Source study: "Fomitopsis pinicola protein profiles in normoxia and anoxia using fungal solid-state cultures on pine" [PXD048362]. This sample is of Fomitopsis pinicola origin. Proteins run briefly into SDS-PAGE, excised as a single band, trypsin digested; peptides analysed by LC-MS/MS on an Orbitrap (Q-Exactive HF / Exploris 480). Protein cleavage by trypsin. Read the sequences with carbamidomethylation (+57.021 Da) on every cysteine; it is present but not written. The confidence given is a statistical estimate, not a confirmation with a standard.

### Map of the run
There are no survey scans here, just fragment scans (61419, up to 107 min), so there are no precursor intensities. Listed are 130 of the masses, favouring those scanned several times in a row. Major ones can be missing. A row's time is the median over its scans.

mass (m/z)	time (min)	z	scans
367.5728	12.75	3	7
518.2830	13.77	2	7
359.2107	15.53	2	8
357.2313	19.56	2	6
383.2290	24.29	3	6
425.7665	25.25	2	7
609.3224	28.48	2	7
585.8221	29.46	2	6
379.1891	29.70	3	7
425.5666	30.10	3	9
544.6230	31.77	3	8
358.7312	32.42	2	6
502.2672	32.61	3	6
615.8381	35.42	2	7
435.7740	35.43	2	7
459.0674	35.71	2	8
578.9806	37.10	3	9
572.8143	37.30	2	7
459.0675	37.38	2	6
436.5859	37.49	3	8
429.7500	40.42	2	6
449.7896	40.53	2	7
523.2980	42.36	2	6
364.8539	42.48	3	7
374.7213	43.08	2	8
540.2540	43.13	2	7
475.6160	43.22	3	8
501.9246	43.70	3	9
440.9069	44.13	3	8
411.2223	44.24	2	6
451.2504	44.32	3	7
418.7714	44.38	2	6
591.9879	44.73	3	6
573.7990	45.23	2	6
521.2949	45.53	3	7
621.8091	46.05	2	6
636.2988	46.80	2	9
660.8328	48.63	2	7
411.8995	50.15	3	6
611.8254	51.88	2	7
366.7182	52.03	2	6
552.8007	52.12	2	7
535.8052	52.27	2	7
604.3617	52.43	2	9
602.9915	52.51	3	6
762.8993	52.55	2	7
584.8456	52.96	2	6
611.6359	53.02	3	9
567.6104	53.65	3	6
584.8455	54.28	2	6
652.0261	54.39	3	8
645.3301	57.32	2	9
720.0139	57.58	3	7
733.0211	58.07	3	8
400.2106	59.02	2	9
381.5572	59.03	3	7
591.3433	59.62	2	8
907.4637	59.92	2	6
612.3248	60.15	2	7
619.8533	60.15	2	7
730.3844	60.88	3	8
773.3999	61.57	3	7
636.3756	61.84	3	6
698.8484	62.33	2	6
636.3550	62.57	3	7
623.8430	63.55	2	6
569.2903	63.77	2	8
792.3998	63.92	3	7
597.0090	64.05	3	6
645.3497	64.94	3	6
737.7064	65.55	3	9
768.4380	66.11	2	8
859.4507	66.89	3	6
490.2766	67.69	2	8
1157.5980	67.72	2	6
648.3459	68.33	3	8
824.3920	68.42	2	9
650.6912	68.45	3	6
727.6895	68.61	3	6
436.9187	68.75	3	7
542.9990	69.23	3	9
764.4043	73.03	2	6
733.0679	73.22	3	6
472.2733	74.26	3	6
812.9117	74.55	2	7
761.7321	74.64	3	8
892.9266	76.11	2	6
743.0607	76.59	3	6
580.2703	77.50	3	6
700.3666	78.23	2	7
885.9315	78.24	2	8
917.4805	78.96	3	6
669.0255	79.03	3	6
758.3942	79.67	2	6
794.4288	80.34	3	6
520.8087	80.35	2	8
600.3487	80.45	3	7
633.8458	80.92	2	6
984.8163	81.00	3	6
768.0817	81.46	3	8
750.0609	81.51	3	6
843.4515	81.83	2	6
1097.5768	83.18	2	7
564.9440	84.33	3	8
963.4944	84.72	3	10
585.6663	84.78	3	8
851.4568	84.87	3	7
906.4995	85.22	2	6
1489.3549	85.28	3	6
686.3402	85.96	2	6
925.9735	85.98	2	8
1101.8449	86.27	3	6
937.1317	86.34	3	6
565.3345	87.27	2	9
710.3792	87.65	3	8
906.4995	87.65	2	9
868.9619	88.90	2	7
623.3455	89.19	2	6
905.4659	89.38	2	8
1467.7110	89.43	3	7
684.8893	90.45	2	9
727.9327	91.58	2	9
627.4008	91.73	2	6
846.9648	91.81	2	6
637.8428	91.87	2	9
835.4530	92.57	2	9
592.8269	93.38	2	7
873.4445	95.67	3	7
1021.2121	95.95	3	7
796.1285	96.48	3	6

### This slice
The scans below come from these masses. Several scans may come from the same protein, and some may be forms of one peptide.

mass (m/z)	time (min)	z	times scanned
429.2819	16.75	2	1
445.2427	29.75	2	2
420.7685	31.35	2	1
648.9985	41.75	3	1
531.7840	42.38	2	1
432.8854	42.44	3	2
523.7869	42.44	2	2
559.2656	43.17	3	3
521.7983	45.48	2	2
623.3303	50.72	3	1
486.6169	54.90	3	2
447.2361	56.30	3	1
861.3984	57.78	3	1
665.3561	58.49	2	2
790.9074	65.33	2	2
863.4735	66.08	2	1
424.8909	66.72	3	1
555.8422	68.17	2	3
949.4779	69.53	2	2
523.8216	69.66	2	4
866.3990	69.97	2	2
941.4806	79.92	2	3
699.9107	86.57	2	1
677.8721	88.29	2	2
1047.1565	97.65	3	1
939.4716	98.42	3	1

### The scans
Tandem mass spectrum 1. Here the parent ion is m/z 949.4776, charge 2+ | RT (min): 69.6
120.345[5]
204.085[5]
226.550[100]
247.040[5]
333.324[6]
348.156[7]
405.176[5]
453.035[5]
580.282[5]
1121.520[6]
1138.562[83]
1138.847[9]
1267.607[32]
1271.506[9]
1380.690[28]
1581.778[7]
Peptide call: VAM[Oxidation]SLLEPNAYINYQR, probability 0.90
Identified fragments:
y9: 1138.562
y10: 1267.607
y11: 1380.690
internal M[Oxidation]SL: 348.156
b4: 405.176
y4: 580.282

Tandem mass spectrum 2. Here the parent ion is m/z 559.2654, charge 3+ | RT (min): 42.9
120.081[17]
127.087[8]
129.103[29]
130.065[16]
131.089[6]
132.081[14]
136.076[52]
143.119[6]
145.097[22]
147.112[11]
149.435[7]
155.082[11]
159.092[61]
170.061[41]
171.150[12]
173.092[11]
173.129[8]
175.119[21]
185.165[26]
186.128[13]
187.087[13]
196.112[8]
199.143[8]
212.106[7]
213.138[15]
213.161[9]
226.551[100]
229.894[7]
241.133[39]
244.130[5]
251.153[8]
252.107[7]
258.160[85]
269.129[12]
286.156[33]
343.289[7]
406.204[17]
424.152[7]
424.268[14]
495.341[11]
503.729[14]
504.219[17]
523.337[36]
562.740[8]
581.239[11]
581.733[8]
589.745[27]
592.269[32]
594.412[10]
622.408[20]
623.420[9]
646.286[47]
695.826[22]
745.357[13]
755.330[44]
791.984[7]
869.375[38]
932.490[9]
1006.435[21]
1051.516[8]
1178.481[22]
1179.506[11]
Peptide call: WVVIGDHNYGEGSSR, probability 0.99
Identified fragments:
a2: 258.160
imm W: 159.092
imm Y: 136.076
y12++: 646.286
y7: 755.330
y8: 869.375
b2: 286.156
y6: 592.269
y11++: 589.745
internal VI-CO: 185.165
y13++: 695.826
y11: 1178.481
y1: 175.119
y9: 1006.435
y4: 406.204
y14++: 745.357
internal VV-CO: 171.150
y11-NH3++: 581.239
internal VI: 213.161
internal VV: 199.143
internal HN: 252.107

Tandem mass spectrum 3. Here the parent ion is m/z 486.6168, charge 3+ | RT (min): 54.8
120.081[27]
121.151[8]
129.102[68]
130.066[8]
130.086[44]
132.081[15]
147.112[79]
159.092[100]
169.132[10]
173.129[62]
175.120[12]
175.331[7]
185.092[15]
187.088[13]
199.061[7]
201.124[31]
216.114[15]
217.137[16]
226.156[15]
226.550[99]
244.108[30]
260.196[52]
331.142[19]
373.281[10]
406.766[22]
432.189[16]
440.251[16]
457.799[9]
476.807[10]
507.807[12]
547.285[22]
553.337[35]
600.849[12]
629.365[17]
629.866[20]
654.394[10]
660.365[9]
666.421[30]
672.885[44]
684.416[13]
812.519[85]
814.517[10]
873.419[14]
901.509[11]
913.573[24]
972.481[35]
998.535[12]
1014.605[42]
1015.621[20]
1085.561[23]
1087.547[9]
Peptide call: ISGWTTPKDVILK, probability 0.99
Identified fragments:
imm W: 159.092
y7: 812.519
y1: 147.112
y1-H2O: 129.102
a2: 173.129
y2: 260.196
y12++: 672.885
y1-NH3: 130.086
y9: 1014.605
internal PKDVI: 553.337
b2: 201.124
internal PKDVIL: 666.421
internal GW: 244.108
y8: 913.573
b10: 1085.561
y7++: 406.766
y11++ isotope: 629.866
internal SGW: 331.142
y11++: 629.365
internal PKDV: 440.251
internal SGWT: 432.189
internal GW-CO: 216.114
internal PK: 226.156
y9++: 507.807
y10++: 600.849
y3: 373.281

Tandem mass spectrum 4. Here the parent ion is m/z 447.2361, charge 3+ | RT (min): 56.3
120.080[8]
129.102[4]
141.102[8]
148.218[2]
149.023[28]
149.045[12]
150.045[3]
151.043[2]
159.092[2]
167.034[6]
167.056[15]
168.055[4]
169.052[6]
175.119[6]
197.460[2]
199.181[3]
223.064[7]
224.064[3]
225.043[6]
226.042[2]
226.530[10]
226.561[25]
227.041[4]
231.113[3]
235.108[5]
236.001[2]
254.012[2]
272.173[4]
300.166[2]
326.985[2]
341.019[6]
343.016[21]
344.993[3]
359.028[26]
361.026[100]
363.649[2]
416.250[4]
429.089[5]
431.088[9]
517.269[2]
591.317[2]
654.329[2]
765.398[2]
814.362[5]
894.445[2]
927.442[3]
Peptide call: LWLICHNLDR, probability 0.90
Identified fragments:
y1: 175.119
y6: 814.362
a2: 272.173
y7: 927.442
y4: 517.269
imm W: 159.092
y5: 654.329
b2: 300.166

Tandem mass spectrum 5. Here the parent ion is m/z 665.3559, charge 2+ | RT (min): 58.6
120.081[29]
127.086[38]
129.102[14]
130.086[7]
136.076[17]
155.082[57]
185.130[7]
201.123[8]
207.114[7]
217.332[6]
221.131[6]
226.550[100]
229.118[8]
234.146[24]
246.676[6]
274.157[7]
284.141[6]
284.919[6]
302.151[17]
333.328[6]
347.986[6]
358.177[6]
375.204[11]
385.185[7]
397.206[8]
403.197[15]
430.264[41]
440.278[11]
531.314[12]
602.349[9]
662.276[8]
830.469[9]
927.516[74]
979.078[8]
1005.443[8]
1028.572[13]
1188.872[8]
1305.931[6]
Peptide call: GPFTPDLATPVSK, probability 0.99
Identified fragments:
y9: 927.516
b2: 155.082
y4: 430.264
a2: 127.086
imm F: 120.081
y2: 234.146
b3: 302.151
b4: 403.197
y1-H2O: 129.102
y10: 1028.572
y5: 531.314
a4: 375.204
y8: 830.469
y6: 602.349
internal DL: 229.118
internal DL-CO: 201.123
internal PDLA: 397.206
a3: 274.157
b4-H2O: 385.185
internal LA: 185.130
y1-NH3: 130.086
b3-H2O: 284.141

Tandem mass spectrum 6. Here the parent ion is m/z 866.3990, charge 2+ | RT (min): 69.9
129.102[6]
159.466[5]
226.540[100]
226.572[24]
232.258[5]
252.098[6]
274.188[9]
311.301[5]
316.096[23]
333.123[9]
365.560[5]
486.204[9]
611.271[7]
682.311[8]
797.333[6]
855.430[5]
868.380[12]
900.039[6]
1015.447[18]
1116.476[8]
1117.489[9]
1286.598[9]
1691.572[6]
Peptide call: QGM[Oxidation]LGLTFADAADYDK, probability 0.99
Identified fragments:
b3-NH3: 316.096
y9: 1015.447
y8: 868.380
y10 isotope: 1117.489
b5-NH3: 486.204
b3: 333.123
y12: 1286.598
y10: 1116.476
y6: 682.311
y5: 611.271
y1-H2O: 129.102
y7: 797.333

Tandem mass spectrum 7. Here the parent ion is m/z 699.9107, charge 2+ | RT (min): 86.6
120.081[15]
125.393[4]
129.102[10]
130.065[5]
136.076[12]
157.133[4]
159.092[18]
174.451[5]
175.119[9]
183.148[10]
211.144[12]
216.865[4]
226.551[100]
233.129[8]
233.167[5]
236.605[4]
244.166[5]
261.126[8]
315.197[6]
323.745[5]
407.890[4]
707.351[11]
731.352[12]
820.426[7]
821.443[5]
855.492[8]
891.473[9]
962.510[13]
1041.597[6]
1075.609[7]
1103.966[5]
Peptide call: IPLLAAIGGSMVTR, probability 0.99
Identified fragments:
y10: 962.510
b2: 211.144
y7: 707.351
a2: 183.148
y1: 175.119
y9: 891.473

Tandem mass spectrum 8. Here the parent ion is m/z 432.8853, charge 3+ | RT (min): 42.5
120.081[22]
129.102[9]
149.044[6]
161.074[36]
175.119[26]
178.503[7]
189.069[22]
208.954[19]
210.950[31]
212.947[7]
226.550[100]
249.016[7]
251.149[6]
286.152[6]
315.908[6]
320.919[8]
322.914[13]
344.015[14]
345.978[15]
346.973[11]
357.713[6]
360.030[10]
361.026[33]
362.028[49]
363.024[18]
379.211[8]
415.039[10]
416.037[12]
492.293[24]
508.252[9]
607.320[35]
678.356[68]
Peptide call: unknown

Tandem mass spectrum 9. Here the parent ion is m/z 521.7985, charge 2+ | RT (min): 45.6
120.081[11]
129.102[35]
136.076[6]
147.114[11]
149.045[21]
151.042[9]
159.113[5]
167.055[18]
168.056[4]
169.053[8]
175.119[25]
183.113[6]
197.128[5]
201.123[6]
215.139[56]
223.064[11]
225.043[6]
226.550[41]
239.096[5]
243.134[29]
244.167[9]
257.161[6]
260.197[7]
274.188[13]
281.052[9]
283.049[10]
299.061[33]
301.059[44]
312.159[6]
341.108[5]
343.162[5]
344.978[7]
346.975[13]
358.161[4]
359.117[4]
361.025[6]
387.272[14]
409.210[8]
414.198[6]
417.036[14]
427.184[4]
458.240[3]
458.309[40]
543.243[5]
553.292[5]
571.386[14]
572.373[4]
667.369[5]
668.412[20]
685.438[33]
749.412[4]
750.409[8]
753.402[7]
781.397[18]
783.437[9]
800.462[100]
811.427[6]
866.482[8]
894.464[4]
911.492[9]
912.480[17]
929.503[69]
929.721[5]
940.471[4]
Peptide call: IEDNLAIVR, probability 0.99
Identified fragments:
y7: 800.462
y8: 929.503
a2: 215.139
y4: 458.309
y6: 685.438
b2: 243.134
y1: 175.119
y6-NH3: 668.412
y8-NH3: 912.480
y3: 387.272
y2: 274.188
y7-NH3: 783.437
y8-H2O: 911.492
y2-NH3: 257.161
internal DNLA: 414.198
internal DNL: 343.162
internal EDN-H2O: 341.108
internal EDN: 359.117
b3: 358.161

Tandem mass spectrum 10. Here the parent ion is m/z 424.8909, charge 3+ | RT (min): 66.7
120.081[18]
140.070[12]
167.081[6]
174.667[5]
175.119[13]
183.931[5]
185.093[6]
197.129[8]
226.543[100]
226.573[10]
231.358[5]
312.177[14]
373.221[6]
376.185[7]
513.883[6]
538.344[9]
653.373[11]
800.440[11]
Peptide call: ETEIFDLIHR, probability 0.99
Identified fragments:
imm F: 120.081
y2: 312.177
y1: 175.119
y6: 800.440
y5: 653.373
y4: 538.344
internal IFD: 376.185

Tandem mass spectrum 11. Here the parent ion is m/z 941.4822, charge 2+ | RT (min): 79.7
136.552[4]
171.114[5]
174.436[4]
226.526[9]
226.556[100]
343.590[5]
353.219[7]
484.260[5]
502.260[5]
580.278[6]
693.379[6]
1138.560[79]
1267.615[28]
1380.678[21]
Compared with scan 1, the neutral mass is about 15.99 Da lighter. Shared peaks include that scan's y4, y9, y10 and y11.
Peptide call: VAMSLLEPNAYINYQR, probability 0.90
Identified fragments:
y9: 1138.560
y10: 1267.615
y11: 1380.678
y5: 693.379
y4: 580.278
b5-H2O: 484.260
b2: 171.114
b5: 502.260

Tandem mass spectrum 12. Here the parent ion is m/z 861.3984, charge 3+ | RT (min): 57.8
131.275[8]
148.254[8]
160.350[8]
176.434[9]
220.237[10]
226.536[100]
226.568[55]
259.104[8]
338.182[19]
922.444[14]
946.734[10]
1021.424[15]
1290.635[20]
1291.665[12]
Peptide call: FHEEIYSDPSSPTGLNQNLDYR, probability 0.60
Identified fragments:
y11: 1290.635
y2: 338.182
b8: 1021.424
y7: 922.444

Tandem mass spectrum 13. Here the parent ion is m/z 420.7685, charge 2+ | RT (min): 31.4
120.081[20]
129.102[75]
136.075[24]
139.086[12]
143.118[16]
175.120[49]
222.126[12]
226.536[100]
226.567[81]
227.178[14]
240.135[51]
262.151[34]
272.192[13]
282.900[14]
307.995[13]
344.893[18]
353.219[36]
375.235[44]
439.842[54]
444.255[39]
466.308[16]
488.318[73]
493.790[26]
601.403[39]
Peptide call: [Gln->pyro-Glu]-QKIIISR, probability 0.98
Identified fragments:
y4: 488.318
b2: 240.135
y1: 175.120
y3: 375.235
y5: 601.403
b3: 353.219
y2: 262.151
b4: 466.308
internal II: 227.178
b2-H2O: 222.126

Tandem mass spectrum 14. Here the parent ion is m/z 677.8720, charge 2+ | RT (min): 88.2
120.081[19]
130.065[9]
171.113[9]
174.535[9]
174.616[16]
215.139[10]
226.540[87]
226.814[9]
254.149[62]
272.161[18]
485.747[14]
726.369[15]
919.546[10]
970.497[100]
Peptide call: ASLLPFLTSYSR, probability 0.90
Identified fragments:
y8: 970.497
b3-H2O: 254.149
imm F: 120.081
b3: 272.161
y6: 726.369
y8++: 485.747
internal LT: 215.139

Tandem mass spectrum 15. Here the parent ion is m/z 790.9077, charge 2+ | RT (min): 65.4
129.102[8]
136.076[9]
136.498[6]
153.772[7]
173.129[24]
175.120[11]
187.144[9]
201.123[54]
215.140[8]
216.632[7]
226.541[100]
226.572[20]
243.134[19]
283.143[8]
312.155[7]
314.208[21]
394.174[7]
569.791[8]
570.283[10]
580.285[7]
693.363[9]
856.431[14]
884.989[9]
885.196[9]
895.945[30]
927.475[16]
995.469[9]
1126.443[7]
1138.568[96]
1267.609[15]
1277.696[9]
Compared with scan 11, this peptide measures about 301.15 Da lighter. The peaks in common include scan 11's y4, y5, y9 and y10.
Peptide call: SLLEPNAYINYQR, probability 0.99
Identified fragments:
y9: 1138.568
b2: 201.123
a2: 173.129
b3: 314.208
internal LE: 243.134
y7: 927.475
y10: 1267.609
y6: 856.431
y1: 175.120
imm Y: 136.076
y5: 693.363
y9++: 569.791
internal PNA: 283.143
internal LE-CO: 215.140
y4: 580.285

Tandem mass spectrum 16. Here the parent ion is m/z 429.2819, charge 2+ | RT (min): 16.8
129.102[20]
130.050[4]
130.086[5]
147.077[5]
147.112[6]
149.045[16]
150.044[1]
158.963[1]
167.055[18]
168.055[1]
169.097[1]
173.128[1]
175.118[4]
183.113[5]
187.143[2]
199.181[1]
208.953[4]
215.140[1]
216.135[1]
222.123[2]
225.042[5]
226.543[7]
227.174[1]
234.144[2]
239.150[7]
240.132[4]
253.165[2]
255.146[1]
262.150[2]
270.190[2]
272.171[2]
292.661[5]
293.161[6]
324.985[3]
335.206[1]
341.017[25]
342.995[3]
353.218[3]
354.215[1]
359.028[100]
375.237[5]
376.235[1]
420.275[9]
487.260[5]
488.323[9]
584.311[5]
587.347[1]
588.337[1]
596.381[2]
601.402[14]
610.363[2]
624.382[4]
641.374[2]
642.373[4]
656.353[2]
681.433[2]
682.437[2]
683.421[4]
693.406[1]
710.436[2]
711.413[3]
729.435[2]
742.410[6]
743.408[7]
Relative to scan 13, the neutral mass is about 17.03 Da heavier. Shared peaks include that scan's y1, y2, y3, y4 and y5.
Peptide call: QKIIISR, probability 0.90
Identified fragments:
y5: 601.402
y4: 488.323
prec-H2O++: 420.275
b2-H2O: 239.150
y3: 375.237
b2-NH3: 240.132
y1: 175.118
b3-NH3: 353.218
y2: 262.150

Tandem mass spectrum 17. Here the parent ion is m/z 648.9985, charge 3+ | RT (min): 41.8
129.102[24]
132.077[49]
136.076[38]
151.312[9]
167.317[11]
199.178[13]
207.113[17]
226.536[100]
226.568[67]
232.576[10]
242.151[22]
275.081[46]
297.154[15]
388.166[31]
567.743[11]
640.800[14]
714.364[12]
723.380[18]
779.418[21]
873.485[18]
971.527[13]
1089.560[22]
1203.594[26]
Peptide call: NCLIGAINSENGEANKIK, probability 0.90
Identified fragments:
b2: 275.081
b3: 388.166
y11: 1203.594
y1-H2O: 129.102
y10: 1089.560
internal IGA: 242.151
y15++: 779.418
y8: 873.485
y14-NH3++: 714.364

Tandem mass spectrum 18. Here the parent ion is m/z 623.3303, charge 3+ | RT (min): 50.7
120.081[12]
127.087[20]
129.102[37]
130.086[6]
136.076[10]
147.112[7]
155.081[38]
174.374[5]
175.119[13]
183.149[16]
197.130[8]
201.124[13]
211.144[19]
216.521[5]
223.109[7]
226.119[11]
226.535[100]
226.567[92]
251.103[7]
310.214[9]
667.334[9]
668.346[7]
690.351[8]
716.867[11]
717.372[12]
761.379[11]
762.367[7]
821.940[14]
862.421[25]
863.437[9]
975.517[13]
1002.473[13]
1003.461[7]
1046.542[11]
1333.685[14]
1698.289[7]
Peptide call: GPAPLVSEAALTAEEKER, probability 0.99
Identified fragments:
b2: 155.081
y7: 862.421
a2: 127.087
y12: 1333.685
y15++: 821.940
y8: 975.517
y1: 175.119
y13++ isotope: 717.372
y6: 761.379
b3: 226.119
y9: 1046.542
y13++: 716.867
internal PLV: 310.214
y12++: 667.334
y5: 690.351

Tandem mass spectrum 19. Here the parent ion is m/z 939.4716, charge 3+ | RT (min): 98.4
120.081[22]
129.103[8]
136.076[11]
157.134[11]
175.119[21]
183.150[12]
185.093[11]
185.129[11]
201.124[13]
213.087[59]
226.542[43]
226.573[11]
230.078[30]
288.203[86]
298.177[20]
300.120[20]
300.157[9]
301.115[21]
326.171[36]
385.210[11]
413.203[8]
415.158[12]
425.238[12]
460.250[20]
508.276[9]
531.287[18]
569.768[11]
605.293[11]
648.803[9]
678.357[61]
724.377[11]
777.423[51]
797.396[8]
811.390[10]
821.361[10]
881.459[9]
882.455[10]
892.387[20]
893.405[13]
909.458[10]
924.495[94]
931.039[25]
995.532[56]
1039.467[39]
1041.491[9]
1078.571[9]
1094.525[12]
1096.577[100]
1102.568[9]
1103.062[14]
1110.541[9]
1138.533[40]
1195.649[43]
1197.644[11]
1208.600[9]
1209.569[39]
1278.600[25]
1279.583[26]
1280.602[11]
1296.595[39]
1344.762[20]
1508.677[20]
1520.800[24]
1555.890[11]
Peptide call: NDANPATHAFVASPDIVTAFVFAGDLR, probability 0.99
Identified fragments:
y10: 1096.577
y8: 924.495
y2: 288.203
y6: 678.357
internal PD: 213.087
y9: 995.532
y7: 777.423
y11: 1195.649
b11: 1138.533
b12: 1209.569
b13: 1296.595
b10: 1039.467
internal PDI: 326.171
b2: 230.078
b13-NH3: 1279.583
b13-H2O: 1278.600
y14: 1520.800
imm F: 120.081
y1: 175.119
b3: 301.115
b15: 1508.677
y4: 460.250
b9: 892.387
internal SPD: 300.120
y5: 531.287
internal VT: 201.124
b4: 415.158
internal PDIV: 425.238
internal SP: 185.093
b12++: 605.293
b11++: 569.768
b8: 821.361
b16++: 811.390
y10-H2O: 1078.571
b13++: 648.803
a11: 1110.541
internal SPDI: 413.203

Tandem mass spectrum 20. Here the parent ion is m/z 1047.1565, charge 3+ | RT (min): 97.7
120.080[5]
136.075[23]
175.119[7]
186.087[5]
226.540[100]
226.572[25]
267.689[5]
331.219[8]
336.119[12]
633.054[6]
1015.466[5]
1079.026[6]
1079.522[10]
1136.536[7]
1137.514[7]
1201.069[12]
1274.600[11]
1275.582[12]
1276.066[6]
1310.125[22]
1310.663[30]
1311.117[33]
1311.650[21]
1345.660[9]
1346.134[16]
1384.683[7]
Peptide call: DGYIAAFEDAGGVVLANACGPCIGQWDRR selected as M+1, probability 0.90
Identified fragments:
imm Y: 136.075
y24++: 1310.125
b3: 336.119
y22++: 1201.069
y23++: 1274.600
y20++ isotope: 1079.522
y2: 331.219
y1: 175.119
y21++: 1136.536
y20++: 1079.026
imm F: 120.080
internal AGG: 186.087

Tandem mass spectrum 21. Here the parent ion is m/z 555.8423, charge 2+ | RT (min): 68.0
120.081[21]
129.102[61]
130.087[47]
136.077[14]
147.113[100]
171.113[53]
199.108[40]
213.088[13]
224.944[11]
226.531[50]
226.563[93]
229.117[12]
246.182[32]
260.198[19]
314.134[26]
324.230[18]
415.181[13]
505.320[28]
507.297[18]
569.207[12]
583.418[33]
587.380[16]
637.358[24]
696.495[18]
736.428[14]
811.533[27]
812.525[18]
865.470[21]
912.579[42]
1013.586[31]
Peptide call: TPTDLPILIK, probability 0.99
Identified fragments:
y1: 147.113
y1-H2O: 129.102
a2: 171.113
y1-NH3: 130.087
y8: 912.579
b2: 199.108
y5: 583.418
y9++: 505.320
y7: 811.533
internal PTD: 314.134
internal PTDLPI: 637.358
y2: 260.198
internal LPI: 324.230
y6: 696.495
b4: 415.181
internal DL: 229.117

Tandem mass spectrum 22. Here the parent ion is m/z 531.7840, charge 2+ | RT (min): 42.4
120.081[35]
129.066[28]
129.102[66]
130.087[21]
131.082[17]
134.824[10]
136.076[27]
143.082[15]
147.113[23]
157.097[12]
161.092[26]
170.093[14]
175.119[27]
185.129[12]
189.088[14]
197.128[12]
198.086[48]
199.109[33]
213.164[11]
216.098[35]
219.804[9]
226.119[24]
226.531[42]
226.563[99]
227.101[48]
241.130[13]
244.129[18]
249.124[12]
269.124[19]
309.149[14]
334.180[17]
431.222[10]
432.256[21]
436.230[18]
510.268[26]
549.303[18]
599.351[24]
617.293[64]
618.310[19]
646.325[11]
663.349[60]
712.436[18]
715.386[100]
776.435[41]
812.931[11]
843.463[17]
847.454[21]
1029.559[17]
Peptide call: AGSALNLM[Oxidation]AAK, probability 0.99
Identified fragments:
y1-H2O: 129.102
y6: 663.349
b3-H2O: 198.086
y7: 776.435
b3: 216.098
b2: 129.066
y6-CH4SO: 599.351
y1: 147.113
y1-NH3: 130.087
b4-H2O: 269.124
y5: 549.303
y7-CH4SO: 712.436
y6-NH3: 646.325

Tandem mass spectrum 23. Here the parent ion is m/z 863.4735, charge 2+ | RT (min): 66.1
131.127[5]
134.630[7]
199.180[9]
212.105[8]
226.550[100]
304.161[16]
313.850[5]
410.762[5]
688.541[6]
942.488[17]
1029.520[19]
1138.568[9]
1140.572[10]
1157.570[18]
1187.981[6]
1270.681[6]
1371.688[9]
Peptide call: LIQTLQSPEIAIDER, probability 0.90
Identified fragments:
y9: 1029.520
y10: 1157.570
y8: 942.488
y2: 304.161
y10-NH3: 1140.572
y12: 1371.688
a2: 199.180
y11: 1270.681

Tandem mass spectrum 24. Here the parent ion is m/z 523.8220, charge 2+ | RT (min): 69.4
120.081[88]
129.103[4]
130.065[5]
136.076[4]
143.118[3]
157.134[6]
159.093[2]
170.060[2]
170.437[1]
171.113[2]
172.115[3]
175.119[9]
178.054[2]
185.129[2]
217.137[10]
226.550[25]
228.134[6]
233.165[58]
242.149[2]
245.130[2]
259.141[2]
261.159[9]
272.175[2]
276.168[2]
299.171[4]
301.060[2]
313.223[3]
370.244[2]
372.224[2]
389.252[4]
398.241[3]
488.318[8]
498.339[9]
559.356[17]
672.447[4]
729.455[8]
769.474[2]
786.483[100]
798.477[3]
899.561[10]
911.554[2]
Peptide call: FLGGIAVITR, probability 0.50; or FLGGLAVITR, probability 0.50
I/L variants: identical fragment masses.
Identified fragments (first sequence):
y8: 786.483
imm F: 120.081
a2: 233.165
y5: 559.356
y9: 899.561
b2: 261.159
y1: 175.119
y7: 729.455
y4: 488.318
internal IA-CO: 157.134
internal LGG: 228.134
internal GGIA: 299.171
y3: 389.252
y6: 672.447
internal LG-CO: 143.118
y2-NH3: 259.141
internal GIA: 242.149
internal IA: 185.129
y3-NH3: 372.224
internal LG: 171.113
y2: 276.168

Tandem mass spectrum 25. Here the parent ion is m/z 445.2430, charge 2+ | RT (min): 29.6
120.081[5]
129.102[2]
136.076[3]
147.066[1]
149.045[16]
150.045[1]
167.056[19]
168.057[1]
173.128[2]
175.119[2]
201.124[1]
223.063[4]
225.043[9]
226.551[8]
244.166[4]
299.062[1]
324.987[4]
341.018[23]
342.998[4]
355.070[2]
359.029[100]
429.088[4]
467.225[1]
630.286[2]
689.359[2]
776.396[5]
Peptide call: ISGWTTPK, probability 0.90
Identified fragments:
y7: 776.396
y2: 244.166
y1-H2O: 129.102
y6: 689.359
a2: 173.128
b2: 201.124

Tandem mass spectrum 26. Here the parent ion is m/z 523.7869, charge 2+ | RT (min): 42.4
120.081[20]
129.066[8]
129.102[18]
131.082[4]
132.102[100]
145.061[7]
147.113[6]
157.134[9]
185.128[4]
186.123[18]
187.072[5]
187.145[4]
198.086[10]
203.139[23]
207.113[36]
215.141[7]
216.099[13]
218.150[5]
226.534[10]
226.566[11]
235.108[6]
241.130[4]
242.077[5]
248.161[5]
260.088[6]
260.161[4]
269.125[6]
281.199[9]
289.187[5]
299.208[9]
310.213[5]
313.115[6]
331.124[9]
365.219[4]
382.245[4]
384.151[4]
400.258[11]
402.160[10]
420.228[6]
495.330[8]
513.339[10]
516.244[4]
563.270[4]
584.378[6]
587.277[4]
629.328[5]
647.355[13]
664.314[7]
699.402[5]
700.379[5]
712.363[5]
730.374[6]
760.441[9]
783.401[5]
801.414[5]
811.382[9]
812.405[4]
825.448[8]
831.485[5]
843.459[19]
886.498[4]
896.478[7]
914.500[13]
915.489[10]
Against scan 22, this peptide measures about 15.99 Da lighter. Shared peaks include scan 22's b2, b3 and y1. Moved by the same mass: scan 22's y6 to 647.355, y7 to 760.441.
Peptide call: AGSALNLMAAK, probability 0.90
Identified fragments:
y1-H2O: 129.102
y6: 647.355
b3: 216.099
b3-H2O: 198.086
y7: 760.441
b2: 129.066
b4-H2O: 269.125
y1: 147.113
y4: 420.228
y3: 289.187
y2: 218.150
y8: 831.485
b9-NH3: 812.405
Probably co-isolated: GKITIADSGAI (2+), giving y1 132.102, b2 186.123, y2 203.139, y3 260.161, b3 299.208, b4 400.258, b5 513.339, b6 584.378, b7 699.402, b9 843.459, b10 914.500

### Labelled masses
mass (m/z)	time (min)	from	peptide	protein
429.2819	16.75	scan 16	QKIIISR	Uncharacterized protein (S8E714)
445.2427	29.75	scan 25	ISGWTTPK	Aconitate hydratase, mitochondrial (S8FI30)
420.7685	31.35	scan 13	[Gln->pyro-Glu]-QKIIISR	Uncharacterized protein (S8E714)
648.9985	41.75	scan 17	NCLIGAINSENGEANKIK	Aconitate hydratase, mitochondrial (S8FI30)
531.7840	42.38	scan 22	AGSALNLM[Oxidation]AAK	Aconitate hydratase, mitochondrial (S8FI30)
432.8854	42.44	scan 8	no label	-
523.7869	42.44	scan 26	AGSALNLMAAK	Aconitate hydratase, mitochondrial (S8FI30)
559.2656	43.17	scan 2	WVVIGDHNYGEGSSR	Aconitate hydratase, mitochondrial (S8FI30)
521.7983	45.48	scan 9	IEDNLAIVR	Aconitate hydratase, mitochondrial (S8FI30)
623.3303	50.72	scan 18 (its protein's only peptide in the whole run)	GPAPLVSEAALTAEEKER	Amino acid transporter transmembrane domain-containing protein (S8DQK0) (rests on one peptide)
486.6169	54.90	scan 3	ISGWTTPKDVILK	Aconitate hydratase, mitochondrial (S8FI30)
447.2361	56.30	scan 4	LWLICHNLDR	Xylanolytic transcriptional activator regulatory domain-containing protein (S8DK21)
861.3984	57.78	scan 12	FHEEIYSDPSSPTGLNQNLDYR (uncertain)	Xylanolytic transcriptional activator regulatory domain-containing protein (S8DK21), if the peptide is right
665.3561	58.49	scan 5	GPFTPDLATPVSK	Aconitate hydratase, mitochondrial (S8FI30)
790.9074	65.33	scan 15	SLLEPNAYINYQR	Aconitate hydratase, mitochondrial (S8FI30)
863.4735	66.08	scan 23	LIQTLQSPEIAIDER	Xylanolytic transcriptional activator regulatory domain-containing protein (S8DK21)
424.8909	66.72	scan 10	ETEIFDLIHR	Xylanolytic transcriptional activator regulatory domain-containing protein (S8DK21)
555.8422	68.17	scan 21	TPTDLPILIK	Aconitate hydratase, mitochondrial (S8FI30)
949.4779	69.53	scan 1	VAM[Oxidation]SLLEPNAYINYQR	Aconitate hydratase, mitochondrial (S8FI30)
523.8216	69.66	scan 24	FLGGIAVITR (I or L uncertain)	Aconitate hydratase, mitochondrial (S8FI30)
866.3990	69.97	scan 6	QGM[Oxidation]LGLTFADAADYDK	Aconitate hydratase, mitochondrial (S8FI30)
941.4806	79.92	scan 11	VAMSLLEPNAYINYQR	Aconitate hydratase, mitochondrial (S8FI30)
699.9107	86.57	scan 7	IPLLAAIGGSMVTR	ATP-dependent (S)-NAD(P)H-hydrate dehydratase (S8FP36)
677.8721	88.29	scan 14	ASLLPFLTSYSR	Xylanolytic transcriptional activator regulatory domain-containing protein (S8DK21)
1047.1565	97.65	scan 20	DGYIAAFEDAGGVVLANACGPCIGQWDRR selected as M+1	Aconitate hydratase, mitochondrial (S8FI30)
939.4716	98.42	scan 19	NDANPATHAFVASPDIVTAFVFAGDLR	Aconitate hydratase, mitochondrial (S8FI30)

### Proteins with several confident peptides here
- Scans 1, 2, 3, 5, 6, 9, 11, 15, 17, 19, 20, 21, 22, 24, 25 and 26: 14 peptides of Aconitate hydratase, mitochondrial (FOMPIDRAFT_1051810, S8FI30, Fomitopsis schrenkii). These scans cover residues 14-38, 220-232, 333-345, 412-440, 462-488, 560-569, 598-615, 639-653, 662-671, 684-699 and 750-760 of its 765 residues.
- Scans 4, 10, 14 and 23: 4 peptides of Xylanolytic transcriptional activator regulatory domain-containing protein (FOMPIDRAFT_63796, S8DK21, Fomitopsis schrenkii). These scans cover residues 371-380, 488-499 and 582-606 of its 781 residues. Scan 12 may belong here too.